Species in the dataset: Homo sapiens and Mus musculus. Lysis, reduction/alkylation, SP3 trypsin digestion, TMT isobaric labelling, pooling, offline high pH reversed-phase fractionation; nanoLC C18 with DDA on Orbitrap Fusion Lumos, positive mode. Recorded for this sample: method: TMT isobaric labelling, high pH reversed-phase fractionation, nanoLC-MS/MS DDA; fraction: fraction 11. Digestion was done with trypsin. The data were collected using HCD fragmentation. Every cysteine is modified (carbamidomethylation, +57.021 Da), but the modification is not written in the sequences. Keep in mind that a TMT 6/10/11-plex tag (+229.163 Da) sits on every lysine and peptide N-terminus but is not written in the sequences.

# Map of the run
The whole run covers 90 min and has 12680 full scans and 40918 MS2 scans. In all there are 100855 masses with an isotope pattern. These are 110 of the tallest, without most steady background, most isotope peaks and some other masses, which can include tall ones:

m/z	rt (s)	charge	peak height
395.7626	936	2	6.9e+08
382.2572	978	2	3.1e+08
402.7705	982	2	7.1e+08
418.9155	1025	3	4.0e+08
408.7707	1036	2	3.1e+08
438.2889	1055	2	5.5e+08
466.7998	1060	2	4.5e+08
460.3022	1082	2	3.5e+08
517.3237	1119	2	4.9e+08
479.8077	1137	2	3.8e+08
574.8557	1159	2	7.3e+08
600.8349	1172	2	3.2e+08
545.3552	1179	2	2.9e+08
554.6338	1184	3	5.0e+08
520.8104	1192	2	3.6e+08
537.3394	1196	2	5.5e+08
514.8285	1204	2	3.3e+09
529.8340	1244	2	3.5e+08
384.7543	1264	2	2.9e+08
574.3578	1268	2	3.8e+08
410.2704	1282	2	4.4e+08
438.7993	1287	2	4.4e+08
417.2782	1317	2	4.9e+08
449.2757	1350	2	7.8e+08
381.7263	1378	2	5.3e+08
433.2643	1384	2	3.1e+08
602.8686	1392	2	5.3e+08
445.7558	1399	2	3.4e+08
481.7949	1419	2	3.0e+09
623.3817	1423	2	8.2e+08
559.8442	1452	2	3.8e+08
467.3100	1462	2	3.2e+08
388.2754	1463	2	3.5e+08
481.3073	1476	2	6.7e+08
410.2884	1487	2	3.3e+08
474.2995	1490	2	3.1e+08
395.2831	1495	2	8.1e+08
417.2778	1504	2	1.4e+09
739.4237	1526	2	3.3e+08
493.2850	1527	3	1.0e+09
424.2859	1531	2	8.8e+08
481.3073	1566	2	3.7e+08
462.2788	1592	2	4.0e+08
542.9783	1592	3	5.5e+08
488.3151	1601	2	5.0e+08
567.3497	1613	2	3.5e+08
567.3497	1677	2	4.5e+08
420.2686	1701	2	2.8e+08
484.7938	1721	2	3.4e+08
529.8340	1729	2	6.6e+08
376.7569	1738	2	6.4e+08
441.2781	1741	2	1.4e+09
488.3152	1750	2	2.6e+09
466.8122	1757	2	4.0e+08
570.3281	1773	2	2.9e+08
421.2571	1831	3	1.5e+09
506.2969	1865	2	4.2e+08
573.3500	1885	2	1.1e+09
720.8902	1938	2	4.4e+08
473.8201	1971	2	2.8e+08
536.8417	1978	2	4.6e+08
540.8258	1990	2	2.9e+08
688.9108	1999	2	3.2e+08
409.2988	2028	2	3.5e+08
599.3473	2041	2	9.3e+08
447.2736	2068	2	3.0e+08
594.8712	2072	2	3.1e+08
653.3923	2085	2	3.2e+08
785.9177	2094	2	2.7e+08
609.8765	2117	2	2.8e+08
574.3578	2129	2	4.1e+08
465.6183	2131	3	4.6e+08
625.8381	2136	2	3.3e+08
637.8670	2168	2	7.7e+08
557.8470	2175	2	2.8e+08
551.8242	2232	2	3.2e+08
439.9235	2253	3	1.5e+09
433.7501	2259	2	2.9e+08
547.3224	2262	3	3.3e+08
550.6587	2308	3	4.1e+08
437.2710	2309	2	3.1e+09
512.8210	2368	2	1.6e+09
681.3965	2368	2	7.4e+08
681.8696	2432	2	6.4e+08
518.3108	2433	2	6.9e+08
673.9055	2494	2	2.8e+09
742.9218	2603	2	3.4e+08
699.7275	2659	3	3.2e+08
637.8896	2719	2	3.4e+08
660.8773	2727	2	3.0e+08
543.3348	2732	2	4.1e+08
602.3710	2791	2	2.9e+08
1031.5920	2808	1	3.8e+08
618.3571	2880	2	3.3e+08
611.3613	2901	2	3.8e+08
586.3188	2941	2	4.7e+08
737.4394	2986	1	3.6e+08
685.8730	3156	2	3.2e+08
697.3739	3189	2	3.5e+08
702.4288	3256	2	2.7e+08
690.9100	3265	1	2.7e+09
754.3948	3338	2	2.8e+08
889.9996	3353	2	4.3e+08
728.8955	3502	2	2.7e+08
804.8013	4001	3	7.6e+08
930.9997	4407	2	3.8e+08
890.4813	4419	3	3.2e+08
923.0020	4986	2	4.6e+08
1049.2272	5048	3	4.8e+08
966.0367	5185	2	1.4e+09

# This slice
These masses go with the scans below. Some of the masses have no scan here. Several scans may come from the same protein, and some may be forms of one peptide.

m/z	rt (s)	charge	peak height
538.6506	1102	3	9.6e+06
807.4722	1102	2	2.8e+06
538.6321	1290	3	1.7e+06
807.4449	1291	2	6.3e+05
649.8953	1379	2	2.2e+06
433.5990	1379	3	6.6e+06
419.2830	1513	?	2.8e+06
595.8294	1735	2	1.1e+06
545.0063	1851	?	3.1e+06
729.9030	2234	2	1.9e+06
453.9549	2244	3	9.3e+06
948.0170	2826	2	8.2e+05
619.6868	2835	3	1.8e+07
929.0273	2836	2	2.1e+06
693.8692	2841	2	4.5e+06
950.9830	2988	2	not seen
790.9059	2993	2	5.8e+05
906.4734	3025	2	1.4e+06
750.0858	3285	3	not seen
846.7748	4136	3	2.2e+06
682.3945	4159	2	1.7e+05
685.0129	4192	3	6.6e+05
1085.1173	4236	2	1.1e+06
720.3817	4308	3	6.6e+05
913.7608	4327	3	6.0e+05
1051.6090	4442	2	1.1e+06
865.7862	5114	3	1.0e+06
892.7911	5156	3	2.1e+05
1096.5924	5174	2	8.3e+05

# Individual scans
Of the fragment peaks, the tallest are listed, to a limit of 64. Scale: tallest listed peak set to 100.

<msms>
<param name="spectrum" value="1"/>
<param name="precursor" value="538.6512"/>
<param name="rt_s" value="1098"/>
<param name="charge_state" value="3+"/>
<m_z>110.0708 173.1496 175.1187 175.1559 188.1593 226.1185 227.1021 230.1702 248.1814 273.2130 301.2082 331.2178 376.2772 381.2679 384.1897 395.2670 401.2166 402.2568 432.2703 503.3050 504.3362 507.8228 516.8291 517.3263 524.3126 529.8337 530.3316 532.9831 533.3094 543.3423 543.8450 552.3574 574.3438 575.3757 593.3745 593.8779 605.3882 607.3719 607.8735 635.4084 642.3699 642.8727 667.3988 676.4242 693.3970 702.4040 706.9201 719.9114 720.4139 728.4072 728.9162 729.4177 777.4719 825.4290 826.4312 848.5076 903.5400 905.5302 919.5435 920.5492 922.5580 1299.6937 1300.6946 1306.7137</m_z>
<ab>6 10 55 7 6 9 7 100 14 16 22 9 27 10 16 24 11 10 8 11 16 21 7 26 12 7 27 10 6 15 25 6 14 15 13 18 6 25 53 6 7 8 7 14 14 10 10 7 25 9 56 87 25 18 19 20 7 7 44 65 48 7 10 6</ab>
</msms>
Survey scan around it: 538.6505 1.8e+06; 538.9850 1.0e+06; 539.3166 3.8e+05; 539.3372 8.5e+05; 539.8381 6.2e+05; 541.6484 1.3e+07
Sequence: TTKPQAQPER
P(correct): 99%
From: Ferrochelatase, mitochondrial (Fech, P22315)
Fragment matches: y1 at 175.12 | intact tag at 230.17 | b1 at 331.22 | y3-NH3 at 384.19 | b3++ at 395.27 | y3 at 401.22 | b2 at 432.27 | b5++ at 507.82 | precursor-NH3+++ at 532.98 | b6++ at 543.34 | b7++ at 607.37 | y9++ at 642.37 | y9++ isotope at 642.87 | b9++ at 720.41 | y7 at 825.43 | y7 isotope at 826.43

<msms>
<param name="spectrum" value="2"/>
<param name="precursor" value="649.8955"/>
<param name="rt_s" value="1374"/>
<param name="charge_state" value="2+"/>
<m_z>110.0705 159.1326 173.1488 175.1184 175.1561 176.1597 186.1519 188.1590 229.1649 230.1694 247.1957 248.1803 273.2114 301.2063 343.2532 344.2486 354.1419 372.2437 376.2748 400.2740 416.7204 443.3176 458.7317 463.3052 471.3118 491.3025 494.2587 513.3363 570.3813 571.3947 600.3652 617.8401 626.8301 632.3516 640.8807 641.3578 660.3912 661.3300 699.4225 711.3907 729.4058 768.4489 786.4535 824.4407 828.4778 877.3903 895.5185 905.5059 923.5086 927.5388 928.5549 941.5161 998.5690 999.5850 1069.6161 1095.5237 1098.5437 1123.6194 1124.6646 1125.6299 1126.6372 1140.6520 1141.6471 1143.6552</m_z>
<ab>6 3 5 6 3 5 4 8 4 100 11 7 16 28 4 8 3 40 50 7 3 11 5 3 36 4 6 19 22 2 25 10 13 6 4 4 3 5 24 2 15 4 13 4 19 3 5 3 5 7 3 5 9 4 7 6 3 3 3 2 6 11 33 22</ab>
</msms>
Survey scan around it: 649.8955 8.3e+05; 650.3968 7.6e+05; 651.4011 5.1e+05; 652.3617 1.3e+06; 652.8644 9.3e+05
Sequence: AAVVESHK
P(correct): 99%
From: Glutathione reductase, mitochondrial (Gsr, P47791)
Fragment matches: imm H at 110.07 | intact tag at 230.17 | a1 at 273.21 | b1 at 301.21 | a2 at 344.25 | int(ESH) at 354.14 | b2 at 372.24 | y1 at 376.27 | a3 at 443.32 | b3 at 471.31 | y2 at 513.34 | b4 at 570.38 | y3 at 600.37 | precursor-H2O++ at 640.88 | b5 at 699.42 | y4-H2O at 711.39 | y4 at 729.41 | b6-H2O at 768.45 | b6 at 786.45 | y5 at 828.48 | a7 at 895.52 | b7-H2O at 905.51 | b7 at 923.51 | y6 at 927.54

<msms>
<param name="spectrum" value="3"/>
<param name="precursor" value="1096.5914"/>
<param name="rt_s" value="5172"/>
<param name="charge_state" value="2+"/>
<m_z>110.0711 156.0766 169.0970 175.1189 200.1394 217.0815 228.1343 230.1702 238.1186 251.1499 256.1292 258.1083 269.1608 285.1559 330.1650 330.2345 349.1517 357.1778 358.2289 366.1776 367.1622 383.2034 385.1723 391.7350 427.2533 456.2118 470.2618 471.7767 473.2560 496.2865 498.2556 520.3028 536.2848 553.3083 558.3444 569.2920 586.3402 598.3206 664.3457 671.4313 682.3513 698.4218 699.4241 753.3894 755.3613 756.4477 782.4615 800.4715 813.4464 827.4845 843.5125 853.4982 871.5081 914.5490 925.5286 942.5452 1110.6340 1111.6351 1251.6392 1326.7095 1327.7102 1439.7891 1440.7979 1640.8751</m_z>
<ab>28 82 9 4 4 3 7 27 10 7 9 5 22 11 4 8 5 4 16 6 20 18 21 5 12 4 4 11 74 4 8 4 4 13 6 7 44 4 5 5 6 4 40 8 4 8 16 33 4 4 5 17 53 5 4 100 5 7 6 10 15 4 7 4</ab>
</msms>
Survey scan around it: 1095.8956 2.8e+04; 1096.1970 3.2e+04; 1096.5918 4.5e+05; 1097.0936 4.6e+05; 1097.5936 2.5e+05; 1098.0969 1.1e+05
Sequence: QDLLTAAPASEIAEGLNLH
P(correct): 99%
From: ADP-ribosylation factor-like protein 3 (Arl3, Q9WUL7)
Fragment matches: imm H at 110.07 | y1 at 156.08 | int(AP) at 169.10 | int(LN-CO) at 200.14 | int(SE) at 217.08 | int(LN) at 228.13 | intact tag at 230.17 | int(PAS-H2O) at 238.12 | y2-H2O at 251.15 | int(PAS) at 256.13 | int(AEG) at 258.11 | y2 at 269.16 | int(GLN) at 285.16 | int(SEI) at 330.17 | a1 at 330.23 | b1 at 358.23 | y3-NH3 at 366.18 | y3 at 383.20 | int(PASE) at 385.17 | b2 at 473.26 | y4 at 496.29 | int(PASEI) at 498.26 | y5-NH3 at 536.28 | y5 at 553.31 | a3 at 558.34 | int(PASEIA) at 569.29 | b3 at 586.34 | y6-H2O at 664.35 | a4 at 671.43 | y6 at 682.35 | b4 at 699.42 | y7 at 753.39 | b5-H2O at 782.46 | b5 at 800.47 | a6 at 843.51 | b6-H2O at 853.50 | b6 at 871.51 | a7 at 914.55 | b7 at 942.55 | b9 at 1110.63 | b9 isotope at 1111.64 | b11 at 1326.71 | b11 isotope at 1327.71 | b12 at 1439.79

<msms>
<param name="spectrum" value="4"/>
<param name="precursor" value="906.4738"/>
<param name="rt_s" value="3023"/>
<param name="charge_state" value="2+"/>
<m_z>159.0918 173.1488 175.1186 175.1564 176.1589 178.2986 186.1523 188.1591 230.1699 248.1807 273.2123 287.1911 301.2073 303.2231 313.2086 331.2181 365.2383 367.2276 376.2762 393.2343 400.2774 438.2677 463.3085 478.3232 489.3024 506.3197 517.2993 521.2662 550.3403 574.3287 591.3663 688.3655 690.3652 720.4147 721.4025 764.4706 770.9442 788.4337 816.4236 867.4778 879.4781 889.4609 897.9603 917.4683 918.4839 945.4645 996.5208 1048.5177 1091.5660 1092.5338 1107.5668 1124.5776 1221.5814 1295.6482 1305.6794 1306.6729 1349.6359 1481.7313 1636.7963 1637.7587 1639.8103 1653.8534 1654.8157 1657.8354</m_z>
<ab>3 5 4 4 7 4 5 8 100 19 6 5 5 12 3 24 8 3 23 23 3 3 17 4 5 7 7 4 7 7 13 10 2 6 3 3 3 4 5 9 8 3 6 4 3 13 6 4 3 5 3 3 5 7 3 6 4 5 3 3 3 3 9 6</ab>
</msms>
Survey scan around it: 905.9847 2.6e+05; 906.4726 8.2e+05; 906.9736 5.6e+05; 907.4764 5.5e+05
Sequence: TWGNQEFEQSK
P(correct): 99%
From: Cytochrome b-c1 complex subunit 8 (Uqcrq, Q9CQ69)
Fragment matches: imm W at 159.09 | intact tag at 230.17 | a1 at 303.22 | b1 at 331.22 | y1 at 376.28 | y2 at 463.31 | a2 at 489.30 | b2 at 517.30 | y3 at 591.37 | b4 at 688.37 | y4 at 720.41 | b5 at 816.42 | y5 at 867.48 | precursor-NH3++ at 897.96 | a6 at 917.47 | b6 at 945.46 | y6 at 996.52 | b7 at 1092.53 | y7-NH3 at 1107.57 | y7 at 1124.58 | b8 at 1221.58 | y9 at 1295.65 | b9 at 1349.64 | y10 at 1481.73

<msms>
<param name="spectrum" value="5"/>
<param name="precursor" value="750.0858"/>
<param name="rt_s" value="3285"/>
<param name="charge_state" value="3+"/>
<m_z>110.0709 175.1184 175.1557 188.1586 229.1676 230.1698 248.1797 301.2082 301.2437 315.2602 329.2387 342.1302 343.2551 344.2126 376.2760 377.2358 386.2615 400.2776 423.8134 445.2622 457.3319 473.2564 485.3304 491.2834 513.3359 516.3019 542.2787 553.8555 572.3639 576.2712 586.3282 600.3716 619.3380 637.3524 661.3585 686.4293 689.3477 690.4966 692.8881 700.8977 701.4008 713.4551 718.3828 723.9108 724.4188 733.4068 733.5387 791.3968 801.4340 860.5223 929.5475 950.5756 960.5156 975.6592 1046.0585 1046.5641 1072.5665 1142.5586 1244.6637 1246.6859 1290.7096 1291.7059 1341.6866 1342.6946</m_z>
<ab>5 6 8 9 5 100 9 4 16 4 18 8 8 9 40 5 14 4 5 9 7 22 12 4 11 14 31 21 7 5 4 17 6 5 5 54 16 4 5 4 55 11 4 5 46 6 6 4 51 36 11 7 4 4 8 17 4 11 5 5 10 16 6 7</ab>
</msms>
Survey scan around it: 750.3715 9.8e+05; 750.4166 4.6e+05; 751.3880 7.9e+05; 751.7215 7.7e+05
Sequence: VGVSGGDPEDMEIKK
P(correct): 99%
From: Mannosyl-oligosaccharide 1,2-alpha-mannosidase IB (Man1a2, P39098)
Fragment matches: intact tag at 230.17 | a1 at 301.24 | b1 at 329.24 | int(DPE) at 342.13 | y1 at 376.28 | b2 at 386.26 | y3++ at 423.81 | a3 at 457.33 | b3 at 485.33 | y5++ at 553.86 | b4 at 572.36 | y8++ at 724.42 | y2 at 733.54 | b7 at 801.43 | y14++ at 960.52 | y4 at 975.66 | b10 at 1142.56

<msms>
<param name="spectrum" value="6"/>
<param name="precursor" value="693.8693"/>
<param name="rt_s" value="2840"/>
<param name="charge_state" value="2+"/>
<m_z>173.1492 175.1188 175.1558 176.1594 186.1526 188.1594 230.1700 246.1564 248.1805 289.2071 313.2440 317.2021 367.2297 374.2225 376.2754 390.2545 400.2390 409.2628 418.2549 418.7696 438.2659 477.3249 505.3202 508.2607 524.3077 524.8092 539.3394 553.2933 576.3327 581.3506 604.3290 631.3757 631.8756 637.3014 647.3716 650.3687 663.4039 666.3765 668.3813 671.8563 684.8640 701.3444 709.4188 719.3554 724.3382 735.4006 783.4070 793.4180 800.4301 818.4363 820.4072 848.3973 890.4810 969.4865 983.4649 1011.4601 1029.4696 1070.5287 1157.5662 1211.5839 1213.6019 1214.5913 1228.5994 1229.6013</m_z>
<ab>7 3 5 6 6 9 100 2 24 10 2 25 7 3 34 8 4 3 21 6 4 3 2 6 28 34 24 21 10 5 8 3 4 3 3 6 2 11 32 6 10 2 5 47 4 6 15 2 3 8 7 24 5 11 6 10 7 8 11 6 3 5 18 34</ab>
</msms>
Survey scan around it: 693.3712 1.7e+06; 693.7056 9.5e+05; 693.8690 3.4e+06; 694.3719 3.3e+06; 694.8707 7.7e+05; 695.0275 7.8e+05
Sequence: STWDEYK
P(correct): 99%
From: Lipoyl synthase, mitochondrial (Lias, Q99M04)
Fragment matches: intact tag at 230.17 | a1 at 289.21 | b1 at 317.20 | y1 at 376.28 | a2 at 390.25 | b2-H2O at 400.24 | y2 at 539.34 | a3 at 576.33 | b3 at 604.33 | y3-H2O at 650.37 | y3 at 668.38 | precursor-H2O++ at 684.86 | b4-H2O at 701.34 | b4 at 719.36 | y4 at 783.41 | a5 at 820.41 | b5 at 848.40 | y5 at 969.49 | a6 at 983.46 | b6 at 1011.46 | y6 at 1070.53

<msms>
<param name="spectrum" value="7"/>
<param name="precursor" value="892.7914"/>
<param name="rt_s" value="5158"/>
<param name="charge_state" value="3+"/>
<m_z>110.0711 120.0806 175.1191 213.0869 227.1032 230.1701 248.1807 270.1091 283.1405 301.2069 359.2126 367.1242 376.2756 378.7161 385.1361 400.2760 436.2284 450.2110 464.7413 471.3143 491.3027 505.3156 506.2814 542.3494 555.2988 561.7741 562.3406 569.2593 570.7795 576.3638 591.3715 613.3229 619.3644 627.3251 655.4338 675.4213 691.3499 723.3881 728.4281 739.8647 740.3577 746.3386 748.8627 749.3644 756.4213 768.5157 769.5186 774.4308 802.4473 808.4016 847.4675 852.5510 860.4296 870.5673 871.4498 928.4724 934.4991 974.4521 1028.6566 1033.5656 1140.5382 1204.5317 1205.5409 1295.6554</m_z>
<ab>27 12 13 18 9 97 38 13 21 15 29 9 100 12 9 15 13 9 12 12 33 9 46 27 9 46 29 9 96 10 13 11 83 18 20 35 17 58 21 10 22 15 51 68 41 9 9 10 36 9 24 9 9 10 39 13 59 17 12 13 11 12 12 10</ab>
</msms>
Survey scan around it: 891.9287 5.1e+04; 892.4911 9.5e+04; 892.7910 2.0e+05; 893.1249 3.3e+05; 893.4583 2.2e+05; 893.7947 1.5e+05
Sequence: EFLHN(+0.98)GPDLQDFVSGDLADK
P(correct): 99%
From: Lipoyl synthase, mitochondrial (Lias, Q99M04)
Fragment matches: imm H at 110.07 | imm F at 120.08 | int(PD) at 213.09 | intact tag at 230.17 | int(N(+0.98)GP) at 270.11 | b1 at 359.21 | y1 at 376.28 | b4++ at 378.72 | int(N(+0.98)GPD) at 385.14 | b5++ at 436.23 | b6++ at 464.74 | y2 at 491.30 | b2 at 506.28 | b8-H2O++ at 561.77 | y3 at 562.34 | int(PDLQD) at 569.26 | b8++ at 570.78 | a3 at 591.37 | b3 at 619.36 | b9++ at 627.33 | y4 at 675.42 | b10++ at 691.35 | a4 at 728.43 | b11-H2O++ at 739.86 | b11-NH3++ at 740.36 | b11++ at 748.86 | b11++ isotope at 749.36 | b4 at 756.42 | y6 at 847.47 | b5 at 871.45 | b6 at 928.47 | y7 at 934.50 | y8 at 1033.57 | b8 at 1140.54 | y10 at 1295.66

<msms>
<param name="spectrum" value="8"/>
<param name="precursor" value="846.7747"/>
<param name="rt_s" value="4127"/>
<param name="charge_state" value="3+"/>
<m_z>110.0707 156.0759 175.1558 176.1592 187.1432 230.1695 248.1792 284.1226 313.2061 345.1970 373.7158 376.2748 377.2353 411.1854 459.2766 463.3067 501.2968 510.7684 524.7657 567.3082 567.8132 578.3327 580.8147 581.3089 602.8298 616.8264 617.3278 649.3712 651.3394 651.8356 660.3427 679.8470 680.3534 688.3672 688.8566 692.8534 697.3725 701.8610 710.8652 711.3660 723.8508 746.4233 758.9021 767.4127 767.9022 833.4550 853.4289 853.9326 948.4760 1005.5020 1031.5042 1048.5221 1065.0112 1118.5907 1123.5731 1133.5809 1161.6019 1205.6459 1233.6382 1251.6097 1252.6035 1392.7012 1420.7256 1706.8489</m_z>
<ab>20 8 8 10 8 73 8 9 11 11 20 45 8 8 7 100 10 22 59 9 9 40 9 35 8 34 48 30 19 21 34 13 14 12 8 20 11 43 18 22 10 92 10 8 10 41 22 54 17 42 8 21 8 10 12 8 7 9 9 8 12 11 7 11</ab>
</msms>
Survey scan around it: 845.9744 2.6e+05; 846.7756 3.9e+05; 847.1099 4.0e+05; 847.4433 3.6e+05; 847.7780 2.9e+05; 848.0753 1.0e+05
Sequence: DRPSFSEIASTLGDSPADSK
P(correct): 99%
From: Inactive tyrosine-protein kinase 7 (Ptk7, Q8BKG3)
Fragment matches: intact tag at 230.17 | int(PAD) at 284.12 | b1 at 345.20 | y5++ at 373.72 | y1 at 376.27 | y2 at 463.31 | b2 at 501.30 | b7++ at 524.77 | y3 at 578.33 | b8++ at 581.31 | b9++ at 616.83 | b9++ isotope at 617.33 | y4 at 649.37 | b10-H2O++ at 651.34 | b10-H2O++ isotope at 651.84 | b10++ at 660.34 | y12-H2O++ at 680.35 | b11-H2O++ at 701.86 | b11++ at 710.87 | b11++ isotope at 711.37 | y5 at 746.42 | b12++ at 767.41 | y6 at 833.46 | b14++ at 853.43 | y15++ at 853.93 | y7 at 948.48 | y8 at 1005.50 | b7-NH3 at 1031.50 | b7 at 1048.52 | y9 at 1118.59 | b8 at 1161.60 | b11 at 1420.73 | y15 at 1706.85

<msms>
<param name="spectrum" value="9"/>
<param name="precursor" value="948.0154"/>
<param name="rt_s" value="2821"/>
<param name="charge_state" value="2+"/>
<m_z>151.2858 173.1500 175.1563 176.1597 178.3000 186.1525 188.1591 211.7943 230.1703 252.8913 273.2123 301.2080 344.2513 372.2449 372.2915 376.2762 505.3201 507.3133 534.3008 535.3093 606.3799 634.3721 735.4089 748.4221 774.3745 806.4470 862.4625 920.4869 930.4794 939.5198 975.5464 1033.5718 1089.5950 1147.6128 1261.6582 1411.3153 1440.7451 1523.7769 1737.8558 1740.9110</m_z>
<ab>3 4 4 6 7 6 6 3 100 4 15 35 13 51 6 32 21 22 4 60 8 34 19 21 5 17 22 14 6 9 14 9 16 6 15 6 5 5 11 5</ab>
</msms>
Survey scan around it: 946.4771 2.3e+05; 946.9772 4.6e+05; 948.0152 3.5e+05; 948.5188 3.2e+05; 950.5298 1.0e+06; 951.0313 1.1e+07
Sequence: AAYVNNLNATEEK
P(correct): 99%
From: Superoxide dismutase [Mn], mitochondrial (Sod2, P09671)
Fragment matches: intact tag at 230.17 | a1 at 273.21 | b1 at 301.21 | a2 at 344.25 | b2 at 372.24 | y1 at 376.28 | y2 at 505.32 | a3 at 507.31 | b3 at 535.31 | a4 at 606.38 | b4 at 634.37 | y4 at 735.41 | b5 at 748.42 | y5 at 806.45 | b6 at 862.46 | y6 at 920.49 | b7 at 975.55 | y7 at 1033.57 | b8 at 1089.60 | y8 at 1147.61 | b10 at 1261.66 | y11 at 1523.78

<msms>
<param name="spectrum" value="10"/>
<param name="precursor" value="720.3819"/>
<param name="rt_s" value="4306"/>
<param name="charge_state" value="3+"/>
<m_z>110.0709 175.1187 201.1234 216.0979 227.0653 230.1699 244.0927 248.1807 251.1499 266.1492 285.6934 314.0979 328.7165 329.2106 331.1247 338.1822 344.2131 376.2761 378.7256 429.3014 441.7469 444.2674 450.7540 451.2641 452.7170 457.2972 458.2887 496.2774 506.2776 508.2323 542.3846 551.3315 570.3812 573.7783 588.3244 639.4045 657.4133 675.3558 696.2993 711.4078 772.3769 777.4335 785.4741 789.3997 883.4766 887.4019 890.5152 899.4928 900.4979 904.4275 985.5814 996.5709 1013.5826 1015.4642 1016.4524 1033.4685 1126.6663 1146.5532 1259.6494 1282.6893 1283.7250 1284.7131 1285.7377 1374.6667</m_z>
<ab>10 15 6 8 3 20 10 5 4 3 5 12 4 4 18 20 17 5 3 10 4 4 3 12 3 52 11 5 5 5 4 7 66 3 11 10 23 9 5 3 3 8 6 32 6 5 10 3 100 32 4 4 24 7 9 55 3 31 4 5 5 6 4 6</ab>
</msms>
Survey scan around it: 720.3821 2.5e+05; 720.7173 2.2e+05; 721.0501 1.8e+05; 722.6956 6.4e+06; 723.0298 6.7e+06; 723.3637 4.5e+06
Sequence: NILSQDLLEDNSHLYR
P(correct): 99%
From: Protein angel homolog 2 (Angel2, Q8K1C0)
Fragment matches: imm H at 110.07 | y1 at 175.12 | int(LS) at 201.12 | int(SQ) at 216.10 | intact tag at 230.17 | int(QD) at 244.09 | int(HL) at 251.15 | int(SQD) at 331.12 | y2 at 338.18 | b1 at 344.21 | a2 at 429.30 | y3 at 451.26 | y7++ at 452.72 | b2 at 457.30 | y8-H2O++ at 508.23 | a3 at 542.38 | b3 at 570.38 | y9++ at 573.78 | y4 at 588.32 | b4-H2O at 639.40 | b4 at 657.41 | y5 at 675.36 | y6-NH3 at 772.38 | b5 at 785.47 | y6 at 789.40 | b6-NH3 at 883.48 | y7-NH3 at 887.40 | b6 at 900.50 | y7 at 904.43 | a7 at 985.58 | b7 at 1013.58 | y8-H2O at 1015.46 | y8 at 1033.47 | b8 at 1126.67 | y9 at 1146.55 | y11 at 1374.67

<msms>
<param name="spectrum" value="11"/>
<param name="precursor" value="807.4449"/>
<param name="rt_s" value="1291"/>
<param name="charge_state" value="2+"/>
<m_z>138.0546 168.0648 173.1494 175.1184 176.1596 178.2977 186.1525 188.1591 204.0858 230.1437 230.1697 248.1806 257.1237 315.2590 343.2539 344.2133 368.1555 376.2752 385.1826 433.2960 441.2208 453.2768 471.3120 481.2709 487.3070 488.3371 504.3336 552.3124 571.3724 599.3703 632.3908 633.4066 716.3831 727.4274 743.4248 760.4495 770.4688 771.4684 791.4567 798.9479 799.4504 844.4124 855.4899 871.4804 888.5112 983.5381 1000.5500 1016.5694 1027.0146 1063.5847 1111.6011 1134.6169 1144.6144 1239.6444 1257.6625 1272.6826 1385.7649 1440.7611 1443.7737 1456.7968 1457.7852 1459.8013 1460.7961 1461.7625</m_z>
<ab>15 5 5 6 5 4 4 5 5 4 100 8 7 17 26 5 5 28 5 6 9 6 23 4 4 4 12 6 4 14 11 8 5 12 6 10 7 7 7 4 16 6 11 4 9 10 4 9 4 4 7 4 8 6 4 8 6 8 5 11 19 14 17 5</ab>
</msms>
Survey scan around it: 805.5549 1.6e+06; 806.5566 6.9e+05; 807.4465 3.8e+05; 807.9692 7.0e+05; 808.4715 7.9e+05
Sequence: NHAYEHSLGK
P(correct): 90%
From: Perilipin-3 (Plin3, Q9DBG5)
Fragment matches: intact tag at 230.17 | b1 at 344.21 | y1 at 376.28 | y2 at 433.30 | a2 at 453.28 | b2 at 481.27 | b3 at 552.31 | y4 at 633.41 | y5 at 770.47 | b5 at 844.41

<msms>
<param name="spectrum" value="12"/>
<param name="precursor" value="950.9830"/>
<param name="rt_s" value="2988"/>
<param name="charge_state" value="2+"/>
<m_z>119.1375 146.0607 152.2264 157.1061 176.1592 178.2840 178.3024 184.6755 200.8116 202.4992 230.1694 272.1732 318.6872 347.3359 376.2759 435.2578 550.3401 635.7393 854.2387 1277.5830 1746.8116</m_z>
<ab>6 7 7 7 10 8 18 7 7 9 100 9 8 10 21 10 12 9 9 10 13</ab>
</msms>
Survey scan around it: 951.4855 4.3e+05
Sequence: unidentified

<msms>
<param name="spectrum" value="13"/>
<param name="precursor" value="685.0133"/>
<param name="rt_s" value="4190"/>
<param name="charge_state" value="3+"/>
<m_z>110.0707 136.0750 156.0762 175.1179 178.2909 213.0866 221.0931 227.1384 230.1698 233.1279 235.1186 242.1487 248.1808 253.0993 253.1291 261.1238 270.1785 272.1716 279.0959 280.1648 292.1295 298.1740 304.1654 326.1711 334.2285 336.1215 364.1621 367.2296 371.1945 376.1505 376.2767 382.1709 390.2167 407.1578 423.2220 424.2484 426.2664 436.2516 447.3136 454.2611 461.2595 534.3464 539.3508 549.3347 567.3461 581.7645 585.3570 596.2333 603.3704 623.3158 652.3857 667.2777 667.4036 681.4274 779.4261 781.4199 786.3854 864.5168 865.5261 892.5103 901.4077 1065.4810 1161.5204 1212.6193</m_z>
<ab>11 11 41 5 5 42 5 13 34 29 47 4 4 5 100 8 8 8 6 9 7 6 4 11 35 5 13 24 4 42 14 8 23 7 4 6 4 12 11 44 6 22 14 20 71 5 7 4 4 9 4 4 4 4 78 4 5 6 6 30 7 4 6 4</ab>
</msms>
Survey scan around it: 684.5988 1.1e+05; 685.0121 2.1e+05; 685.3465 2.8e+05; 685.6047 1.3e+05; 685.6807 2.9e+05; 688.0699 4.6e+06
Sequence: HSLPDLPYDYGALEPH
P(correct): 99%
From: Superoxide dismutase [Mn], mitochondrial (Sod2, P09671)
Fragment matches: imm H at 110.07 | imm Y at 136.08 | y1 at 156.08 | int(PD) at 213.09 | int(YG) at 221.09 | intact tag at 230.17 | int(PY-CO) at 233.13 | y2-H2O at 235.12 | int(GAL) at 242.15 | y2 at 253.13 | int(PY) at 261.12 | int(YD) at 279.10 | int(SLP-H2O) at 280.16 | int(YGA) at 292.13 | int(SLP) at 298.17 | int(LPD) at 326.17 | int(DYG) at 336.12 | y3-H2O at 364.16 | b1 at 367.23 | int(GALE) at 371.19 | int(PYD) at 376.15 | y3 at 382.17 | b5++ at 390.22 | int(DYGA) at 407.16 | int(PDLP) at 423.22 | a2 at 426.27 | b2-H2O at 436.25 | b2 at 454.26 | a3 at 539.35 | b3-H2O at 549.33 | b3 at 567.35 | int(PYDYG) at 596.23 | y6 at 623.32 | int(PYDYGA) at 667.28 | b5 at 779.43 | y7 at 786.39 | a6 at 864.52 | a6 isotope at 865.53 | b6 at 892.51 | y8 at 901.41 | y10 at 1161.52

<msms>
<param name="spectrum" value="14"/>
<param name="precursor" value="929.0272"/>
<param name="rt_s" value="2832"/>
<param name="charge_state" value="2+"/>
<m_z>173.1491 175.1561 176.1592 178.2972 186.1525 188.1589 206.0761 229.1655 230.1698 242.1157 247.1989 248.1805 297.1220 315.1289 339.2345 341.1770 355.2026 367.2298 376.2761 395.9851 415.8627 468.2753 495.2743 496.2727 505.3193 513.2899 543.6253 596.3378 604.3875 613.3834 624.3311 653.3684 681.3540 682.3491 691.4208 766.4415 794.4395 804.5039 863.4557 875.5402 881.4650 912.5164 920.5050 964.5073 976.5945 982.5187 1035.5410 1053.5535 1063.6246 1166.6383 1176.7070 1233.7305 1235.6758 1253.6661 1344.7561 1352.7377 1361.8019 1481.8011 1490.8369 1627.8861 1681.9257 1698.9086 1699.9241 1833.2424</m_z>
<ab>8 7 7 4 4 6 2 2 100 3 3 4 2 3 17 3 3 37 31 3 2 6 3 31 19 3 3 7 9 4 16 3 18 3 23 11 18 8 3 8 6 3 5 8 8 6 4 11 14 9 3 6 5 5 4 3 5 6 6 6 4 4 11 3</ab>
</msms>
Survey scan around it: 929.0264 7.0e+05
Sequence: HEQGLSTALSVEK
P(correct): 99%
From: Splicing factor 45 (Rbm17, Q8JZX4)
Fragment matches: intact tag at 230.17 | int(EQG-H2O) at 297.12 | int(EQG) at 315.13 | a1 at 339.23 | b1 at 367.23 | y1 at 376.28 | a2 at 468.28 | b2 at 496.27 | y2 at 505.32 | a3 at 596.34 | y3 at 604.39 | b3 at 624.33 | b4 at 681.35 | y4 at 691.42 | a5 at 766.44 | b5 at 794.44 | y5 at 804.50 | b6-H2O at 863.46 | y6 at 875.54 | b6 at 881.47 | b7-H2O at 964.51 | y7 at 976.59 | b7 at 982.52 | b8-H2O at 1035.54 | b8 at 1053.55 | y8 at 1063.62 | b9 at 1166.64 | y9 at 1176.71 | y10 at 1233.73 | b10 at 1253.67 | y11-NH3 at 1344.76 | b11 at 1352.74 | y12 at 1490.84

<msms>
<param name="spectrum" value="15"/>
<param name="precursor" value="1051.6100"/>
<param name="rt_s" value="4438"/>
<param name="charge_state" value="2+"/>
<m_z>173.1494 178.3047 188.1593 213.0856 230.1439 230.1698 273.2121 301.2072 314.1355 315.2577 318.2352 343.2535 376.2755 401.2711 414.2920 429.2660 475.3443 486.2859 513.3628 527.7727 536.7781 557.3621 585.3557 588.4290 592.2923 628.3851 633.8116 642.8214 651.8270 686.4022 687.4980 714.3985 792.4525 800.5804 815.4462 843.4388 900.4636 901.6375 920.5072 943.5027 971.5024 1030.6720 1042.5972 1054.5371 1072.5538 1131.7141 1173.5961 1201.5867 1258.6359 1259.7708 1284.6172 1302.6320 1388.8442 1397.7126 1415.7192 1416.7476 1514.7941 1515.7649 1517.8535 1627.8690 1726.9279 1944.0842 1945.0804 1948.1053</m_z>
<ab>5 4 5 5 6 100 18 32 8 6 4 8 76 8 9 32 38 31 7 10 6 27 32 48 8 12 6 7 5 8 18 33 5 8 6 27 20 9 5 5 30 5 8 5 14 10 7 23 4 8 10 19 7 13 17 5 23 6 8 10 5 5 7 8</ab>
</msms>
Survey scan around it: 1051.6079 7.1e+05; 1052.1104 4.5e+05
Sequence: AQGVEEGATETLVLVK
P(correct): 99%
From: Inactive tyrosine-protein kinase 7 (Ptk7, Q8BKG3)
Fragment matches: intact tag at 230.17 | a1 at 273.21 | b1 at 301.21 | y1 at 376.28 | a2 at 401.27 | b2 at 429.27 | y2 at 475.34 | b3 at 486.29 | y8-H2O++ at 557.36 | b4 at 585.36 | y3 at 588.43 | y11-NH3++ at 686.40 | y4 at 687.50 | b5 at 714.40 | y5 at 800.58 | a6 at 815.45 | b6 at 843.44 | b7 at 900.46 | y6 at 901.64 | a8 at 943.50 | b8 at 971.50 | y7 at 1030.67 | precursor-H2O++ at 1042.60 | b9-H2O at 1054.54 | b9 at 1072.55 | y8 at 1131.71 | a10 at 1173.60 | b10 at 1201.59 | y10 at 1259.77 | b11-H2O at 1284.62 | b11 at 1302.63 | b12-H2O at 1397.71 | b12 at 1415.72 | b13 at 1514.79 | y12 at 1517.85 | b14 at 1627.87 | b15 at 1726.93

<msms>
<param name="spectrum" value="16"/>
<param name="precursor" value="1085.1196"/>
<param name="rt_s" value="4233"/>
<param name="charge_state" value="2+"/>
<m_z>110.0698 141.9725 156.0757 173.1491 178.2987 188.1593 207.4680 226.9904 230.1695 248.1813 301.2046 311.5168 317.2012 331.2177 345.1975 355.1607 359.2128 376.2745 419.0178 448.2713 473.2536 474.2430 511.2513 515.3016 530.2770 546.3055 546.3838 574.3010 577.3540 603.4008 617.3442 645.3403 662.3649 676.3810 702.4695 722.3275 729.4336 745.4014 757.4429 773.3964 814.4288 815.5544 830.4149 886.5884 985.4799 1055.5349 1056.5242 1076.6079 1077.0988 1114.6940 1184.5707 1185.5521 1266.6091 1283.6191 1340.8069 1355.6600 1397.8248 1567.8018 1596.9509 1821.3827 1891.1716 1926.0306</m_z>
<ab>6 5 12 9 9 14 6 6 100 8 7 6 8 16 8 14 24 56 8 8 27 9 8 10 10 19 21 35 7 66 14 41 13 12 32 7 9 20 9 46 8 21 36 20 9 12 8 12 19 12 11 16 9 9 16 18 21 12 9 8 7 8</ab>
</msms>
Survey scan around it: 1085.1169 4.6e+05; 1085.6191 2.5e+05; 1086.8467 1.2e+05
Sequence: ENTAQGPGAEVALVGGLK
P(correct): 99%
From: Protein angel homolog 2 (Angel2, Q8K1C0)
Fragment matches: intact tag at 230.17 | a1 at 331.22 | int(PGAE) at 355.16 | b1 at 359.21 | y1 at 376.27 | b2 at 473.25 | a3 at 546.31 | y3 at 546.38 | b3 at 574.30 | y4 at 603.40 | a4 at 617.34 | b4 at 645.34 | y5 at 702.47 | a5 at 745.40 | b5 at 773.40 | y6 at 815.55 | b6 at 830.41 | y7 at 886.59 | b9 at 1055.53 | precursor-NH3++ at 1076.61 | y9 at 1114.69 | b10 at 1184.57 | b11-NH3 at 1266.61

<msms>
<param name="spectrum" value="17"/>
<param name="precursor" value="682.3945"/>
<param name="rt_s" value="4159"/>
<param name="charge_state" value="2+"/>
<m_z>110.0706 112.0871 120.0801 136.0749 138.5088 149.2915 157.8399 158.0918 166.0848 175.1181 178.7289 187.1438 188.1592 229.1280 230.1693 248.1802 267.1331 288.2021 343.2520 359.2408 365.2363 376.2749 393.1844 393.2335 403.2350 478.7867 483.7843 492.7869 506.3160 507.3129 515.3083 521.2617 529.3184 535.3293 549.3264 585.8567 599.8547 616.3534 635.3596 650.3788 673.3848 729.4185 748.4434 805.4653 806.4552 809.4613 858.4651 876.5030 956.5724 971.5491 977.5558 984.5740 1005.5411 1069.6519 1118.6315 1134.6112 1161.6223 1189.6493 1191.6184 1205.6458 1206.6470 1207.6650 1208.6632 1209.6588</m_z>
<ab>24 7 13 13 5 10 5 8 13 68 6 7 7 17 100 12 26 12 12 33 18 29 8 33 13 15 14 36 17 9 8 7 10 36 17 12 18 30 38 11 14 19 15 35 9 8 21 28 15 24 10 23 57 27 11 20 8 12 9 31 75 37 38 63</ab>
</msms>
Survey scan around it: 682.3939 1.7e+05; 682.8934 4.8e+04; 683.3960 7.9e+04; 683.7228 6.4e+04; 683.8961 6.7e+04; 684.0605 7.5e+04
Sequence: YLELGAEIAR
P(correct): 99%
From: Mannosyl-oligosaccharide 1,2-alpha-mannosidase IB (Man1a2, P39098) (or a close relative)
Fragment matches: imm R-NH3 at 112.09 | imm Y at 136.07 | y1-NH3 at 158.09 | y1 at 175.12 | y2-NH3 at 229.13 | intact tag at 230.17 | y3 at 359.24 | a1 at 365.24 | b1 at 393.23 | b2 at 506.32 | b3 at 635.36 | precursor-H2O++ at 673.38 | y7 at 729.42 | b4 at 748.44 | b5 at 805.47 | y8 at 858.47 | b6 at 876.50 | y9 at 971.55 | a7 at 977.56 | b7 at 1005.54 | b8 at 1118.63 | b9 at 1189.65

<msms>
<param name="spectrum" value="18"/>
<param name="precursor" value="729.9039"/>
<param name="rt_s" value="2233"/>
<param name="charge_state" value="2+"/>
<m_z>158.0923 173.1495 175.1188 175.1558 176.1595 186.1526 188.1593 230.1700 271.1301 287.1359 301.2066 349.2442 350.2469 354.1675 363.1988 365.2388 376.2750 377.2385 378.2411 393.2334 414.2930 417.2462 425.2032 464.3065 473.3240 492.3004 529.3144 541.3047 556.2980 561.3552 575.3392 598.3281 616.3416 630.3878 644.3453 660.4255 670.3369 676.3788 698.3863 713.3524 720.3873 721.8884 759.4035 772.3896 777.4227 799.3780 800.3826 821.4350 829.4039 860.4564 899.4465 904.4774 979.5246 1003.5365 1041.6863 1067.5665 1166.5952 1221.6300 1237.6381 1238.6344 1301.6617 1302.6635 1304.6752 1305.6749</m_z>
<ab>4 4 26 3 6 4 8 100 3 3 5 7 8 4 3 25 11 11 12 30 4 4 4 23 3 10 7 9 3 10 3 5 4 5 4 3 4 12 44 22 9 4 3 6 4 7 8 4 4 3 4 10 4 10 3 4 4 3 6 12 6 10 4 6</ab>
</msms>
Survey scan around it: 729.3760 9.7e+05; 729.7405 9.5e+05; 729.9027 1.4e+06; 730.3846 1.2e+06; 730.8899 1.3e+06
Sequence: YYNEVGQK
P(correct): 75%
From: Ferrochelatase, mitochondrial (Fech, P22315), if the peptide is right
Fragment matches: intact tag at 230.17 | a1 at 365.24 | y1 at 376.28 | b1 at 393.23 | b2 at 556.30 | y3 at 561.36 | y4 at 660.43 | b3 at 670.34 | b4 at 799.38

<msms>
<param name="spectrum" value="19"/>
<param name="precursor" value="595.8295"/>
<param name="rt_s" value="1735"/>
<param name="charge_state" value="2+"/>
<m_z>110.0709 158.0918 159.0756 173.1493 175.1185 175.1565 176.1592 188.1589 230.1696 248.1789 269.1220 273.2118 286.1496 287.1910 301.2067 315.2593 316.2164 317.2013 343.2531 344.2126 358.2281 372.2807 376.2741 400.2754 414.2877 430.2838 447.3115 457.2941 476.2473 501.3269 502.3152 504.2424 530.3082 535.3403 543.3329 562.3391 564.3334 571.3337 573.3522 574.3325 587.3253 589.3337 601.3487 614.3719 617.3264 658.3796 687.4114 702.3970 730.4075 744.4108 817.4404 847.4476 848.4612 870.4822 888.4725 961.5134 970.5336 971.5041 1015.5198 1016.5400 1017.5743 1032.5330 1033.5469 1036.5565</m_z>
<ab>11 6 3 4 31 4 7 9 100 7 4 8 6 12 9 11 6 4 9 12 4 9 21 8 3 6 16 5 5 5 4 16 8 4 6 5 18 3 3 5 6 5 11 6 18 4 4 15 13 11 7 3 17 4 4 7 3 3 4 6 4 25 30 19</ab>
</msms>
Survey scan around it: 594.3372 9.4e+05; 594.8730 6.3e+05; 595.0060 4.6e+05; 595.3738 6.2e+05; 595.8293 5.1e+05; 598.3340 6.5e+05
Sequence: NCLISAQR
P(correct): 99%
From: Inactive tyrosine-protein kinase 7 (Ptk7, Q8BKG3)
Fragment matches: y1-NH3 at 158.09 | y1 at 175.12 | intact tag at 230.17 | y2-NH3 at 286.15 | a1 at 316.22 | b1 at 344.21 | a2 at 476.25 | b2 at 504.24 | y5 at 574.33 | a3 at 589.33 | b3 at 617.33 | y6 at 687.41 | b4 at 730.41 | b5 at 817.44 | y7 at 847.45 | b6-H2O at 870.48 | b6 at 888.47 | b7 at 1016.54

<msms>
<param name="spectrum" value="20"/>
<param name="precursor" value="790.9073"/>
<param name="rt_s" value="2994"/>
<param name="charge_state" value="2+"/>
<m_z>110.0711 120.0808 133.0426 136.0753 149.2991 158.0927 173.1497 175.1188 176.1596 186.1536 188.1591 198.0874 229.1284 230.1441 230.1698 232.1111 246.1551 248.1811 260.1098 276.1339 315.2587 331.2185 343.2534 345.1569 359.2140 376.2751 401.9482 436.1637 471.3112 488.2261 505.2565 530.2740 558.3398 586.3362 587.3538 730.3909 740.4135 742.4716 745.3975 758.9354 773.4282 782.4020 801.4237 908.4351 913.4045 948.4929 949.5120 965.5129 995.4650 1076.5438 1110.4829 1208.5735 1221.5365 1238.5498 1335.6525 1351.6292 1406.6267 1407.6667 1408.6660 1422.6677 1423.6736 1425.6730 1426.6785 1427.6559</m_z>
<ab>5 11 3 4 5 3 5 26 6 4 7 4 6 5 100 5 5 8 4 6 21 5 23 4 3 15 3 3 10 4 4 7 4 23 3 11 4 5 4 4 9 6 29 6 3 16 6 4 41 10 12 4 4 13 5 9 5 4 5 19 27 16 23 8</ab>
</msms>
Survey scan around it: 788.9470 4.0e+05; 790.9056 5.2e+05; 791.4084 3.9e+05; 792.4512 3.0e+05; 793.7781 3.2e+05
Sequence: LQDSGAFQCVAR
P(correct): 99%
From: Inactive tyrosine-protein kinase 7 (Ptk7, Q8BKG3)
Fragment matches: imm F at 120.08 | imm C(cam) at 133.04 | y1-NH3 at 158.09 | y1 at 175.12 | y2-NH3 at 229.13 | intact tag at 230.17 | y2 at 246.16 | int(FQ) at 276.13 | a1 at 315.26 | b1 at 343.25 | int(FQC) at 436.16 | b2 at 471.31 | y4-NH3 at 488.23 | y4 at 505.26 | a3 at 558.34 | b3 at 586.34 | b5 at 730.39 | a6 at 773.43 | b6 at 801.42 | y8 at 908.44 | b7 at 948.49 | y9 at 995.47 | b8 at 1076.54 | y10 at 1110.48 | y11-NH3 at 1221.54 | y11 at 1238.55 | b10 at 1335.65

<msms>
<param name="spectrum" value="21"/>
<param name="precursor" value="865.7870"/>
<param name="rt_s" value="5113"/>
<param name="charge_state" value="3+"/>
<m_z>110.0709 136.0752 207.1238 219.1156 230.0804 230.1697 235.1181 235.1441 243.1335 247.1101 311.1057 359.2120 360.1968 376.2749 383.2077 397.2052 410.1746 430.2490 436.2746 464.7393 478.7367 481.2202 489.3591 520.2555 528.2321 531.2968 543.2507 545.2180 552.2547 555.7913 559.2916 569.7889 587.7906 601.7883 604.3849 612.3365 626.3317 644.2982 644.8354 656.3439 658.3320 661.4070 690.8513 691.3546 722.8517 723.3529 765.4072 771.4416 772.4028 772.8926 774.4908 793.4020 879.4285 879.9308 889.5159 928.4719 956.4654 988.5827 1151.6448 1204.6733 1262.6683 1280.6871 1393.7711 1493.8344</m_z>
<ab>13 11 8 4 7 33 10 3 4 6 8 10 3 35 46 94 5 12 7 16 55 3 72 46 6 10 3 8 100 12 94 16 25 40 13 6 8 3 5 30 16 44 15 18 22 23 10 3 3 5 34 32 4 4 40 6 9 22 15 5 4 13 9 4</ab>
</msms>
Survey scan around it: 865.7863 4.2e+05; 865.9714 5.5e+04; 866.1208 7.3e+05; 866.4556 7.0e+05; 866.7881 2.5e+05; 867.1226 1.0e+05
Sequence: EAEPHYM(+15.99)VLEYVDLGDLK
P(correct): 99%
From: Inactive tyrosine-protein kinase 7 (Ptk7, Q8BKG3)
Fragment matches: imm H at 110.07 | imm Y at 136.08 | int(PH-CO) at 207.12 | int(M(+15.99)V-CO) at 219.12 | intact tag at 230.17 | int(PH) at 235.12 | int(LE) at 243.13 | int(M(+15.99)V) at 247.11 | int(YM(+15.99)) at 311.11 | b1 at 359.21 | int(M(+15.99)VL) at 360.20 | y1 at 376.27 | b5++ at 397.21 | int(YM(+15.99)V) at 410.17 | b2 at 430.25 | b6++ at 478.74 | y2 at 489.36 | a3 at 531.30 | b7-H2O++ at 543.25 | int(PHYM(+15.99)) at 545.22 | b7++ at 552.25 | b3 at 559.29 | b8++ at 601.79 | y3 at 604.38 | b4 at 656.34 | b9++ at 658.33 | y4 at 661.41 | b10++ at 722.85 | b10++ isotope at 723.35 | a5 at 765.41 | y5 at 774.49 | b5 at 793.40 | y6 at 889.52 | a6 at 928.47 | b6 at 956.47 | y7 at 988.58 | y8 at 1151.64 | y9 at 1280.69 | y10 at 1393.77

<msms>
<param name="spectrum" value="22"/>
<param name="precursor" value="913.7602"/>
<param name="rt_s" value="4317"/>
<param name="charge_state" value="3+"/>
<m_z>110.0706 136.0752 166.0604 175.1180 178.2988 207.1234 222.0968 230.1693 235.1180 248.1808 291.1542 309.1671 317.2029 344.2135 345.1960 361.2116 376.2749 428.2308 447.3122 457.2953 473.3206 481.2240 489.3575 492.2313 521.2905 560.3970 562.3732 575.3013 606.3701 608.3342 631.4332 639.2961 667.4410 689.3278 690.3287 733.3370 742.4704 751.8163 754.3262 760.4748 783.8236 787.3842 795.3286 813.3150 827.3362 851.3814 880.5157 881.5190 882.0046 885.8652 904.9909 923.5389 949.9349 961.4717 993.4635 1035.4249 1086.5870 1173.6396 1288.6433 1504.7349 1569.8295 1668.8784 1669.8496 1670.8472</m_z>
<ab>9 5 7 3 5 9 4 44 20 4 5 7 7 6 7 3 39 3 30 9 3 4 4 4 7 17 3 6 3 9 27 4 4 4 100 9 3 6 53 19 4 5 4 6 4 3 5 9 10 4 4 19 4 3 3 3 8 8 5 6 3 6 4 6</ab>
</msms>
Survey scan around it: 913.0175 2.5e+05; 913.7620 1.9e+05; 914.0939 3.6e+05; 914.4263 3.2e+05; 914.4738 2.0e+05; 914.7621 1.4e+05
Sequence: DM(+15.99)FDPHGW(+3.99)SEDSYYEALAK
P(correct): 85%
From: SAP30-binding protein (Sap30bp, Q02614)
Fragment matches: imm H at 110.07 | imm Y at 136.08 | int(PH-CO) at 207.12 | intact tag at 230.17 | int(PH) at 235.12 | a1 at 317.20 | b1 at 345.20 | y1 at 376.27 | b2-CH4SO at 428.23 | y2 at 447.31 | b2 at 492.23 | y3 at 560.40 | b3-CH4SO at 575.30 | y4 at 631.43 | b3 at 639.30 | b4-CH4SO at 690.33 | y5-H2O at 742.47 | b4 at 754.33 | y5 at 760.47 | b11++ at 783.82 | b5-CH4SO at 787.38 | b12++ at 827.34 | b5 at 851.38 | y6 at 923.54 | y8 at 1173.64 | y11 at 1504.73

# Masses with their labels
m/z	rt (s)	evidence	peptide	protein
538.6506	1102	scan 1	TTKPQAQPER	Fech
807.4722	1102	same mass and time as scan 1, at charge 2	TTKPQAQPER	Fech
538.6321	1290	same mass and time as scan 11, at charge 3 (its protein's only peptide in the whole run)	NHAYEHSLGK	Plin3 (rests on one peptide)
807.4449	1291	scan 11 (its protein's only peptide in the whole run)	NHAYEHSLGK	Plin3 (rests on one peptide)
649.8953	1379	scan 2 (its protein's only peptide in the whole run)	AAVVESHK	Gsr (rests on one peptide)
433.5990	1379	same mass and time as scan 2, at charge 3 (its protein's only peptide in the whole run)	AAVVESHK	Gsr (rests on one peptide)
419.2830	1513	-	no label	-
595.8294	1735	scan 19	NCLISAQR	Ptk7
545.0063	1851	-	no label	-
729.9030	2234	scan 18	YYNEVGQK (uncertain)	Fech, if the peptide is right
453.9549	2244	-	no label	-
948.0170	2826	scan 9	AAYVNNLNATEEK	Sod2
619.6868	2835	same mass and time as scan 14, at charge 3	HEQGLSTALSVEK	Rbm17
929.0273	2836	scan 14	HEQGLSTALSVEK	Rbm17
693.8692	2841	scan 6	STWDEYK	Lias
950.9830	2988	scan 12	no label	-
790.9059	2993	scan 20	LQDSGAFQCVAR	Ptk7
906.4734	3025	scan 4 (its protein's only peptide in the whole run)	TWGNQEFEQSK	Uqcrq (rests on one peptide)
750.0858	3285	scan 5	VGVSGGDPEDMEIKK	Man1a2
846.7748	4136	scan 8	DRPSFSEIASTLGDSPADSK	Ptk7
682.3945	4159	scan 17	YLELGAEIAR	Man1a2 (or a close relative)
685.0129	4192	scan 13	HSLPDLPYDYGALEPH	Sod2
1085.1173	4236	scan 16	ENTAQGPGAEVALVGGLK	Angel2
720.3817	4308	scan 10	NILSQDLLEDNSHLYR	Angel2
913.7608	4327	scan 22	DM(+15.99)FDPHGW(+3.99)SEDSYYEALAK	Sap30bp
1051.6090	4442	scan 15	AQGVEEGATETLVLVK	Ptk7
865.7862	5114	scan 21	EAEPHYM(+15.99)VLEYVDLGDLK	Ptk7
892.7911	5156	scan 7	EFLHN(+0.98)GPDLQDFVSGDLADK	Lias
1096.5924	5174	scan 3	QDLLTAAPASEIAEGLNLH	Arl3

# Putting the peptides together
- Scans 5 and 17: 2 peptides of Mannosyl-oligosaccharide 1,2-alpha-mannosidase IB (Man1a2, P39098). These scans cover residues 165-179 and 483-492 of its 641 residues. 1 of the peptides could also come from a close relative.
- Scans 6 and 7: 2 peptides of Lipoyl synthase, mitochondrial (Lias, Q99M04). These scans cover residues 36-62 of its 373 residues.
- Scans 8, 15, 19, 20 and 21: 5 peptides of Inactive tyrosine-protein kinase 7 (Ptk7, Q8BKG3). These scans cover residues 85-96, 807-822, 859-876, 927-934 and 1042-1061 of its 1062 residues.
- Scans 9 and 13: 2 peptides of Superoxide dismutase [Mn], mitochondrial (Sod2, P09671). These scans cover residues 26-41 and 56-68 of its 222 residues.
- Scans 10 and 16: 2 peptides of Protein angel homolog 2 (Angel2, Q8K1C0). These scans cover residues 173-188 and 488-505 of its 544 residues.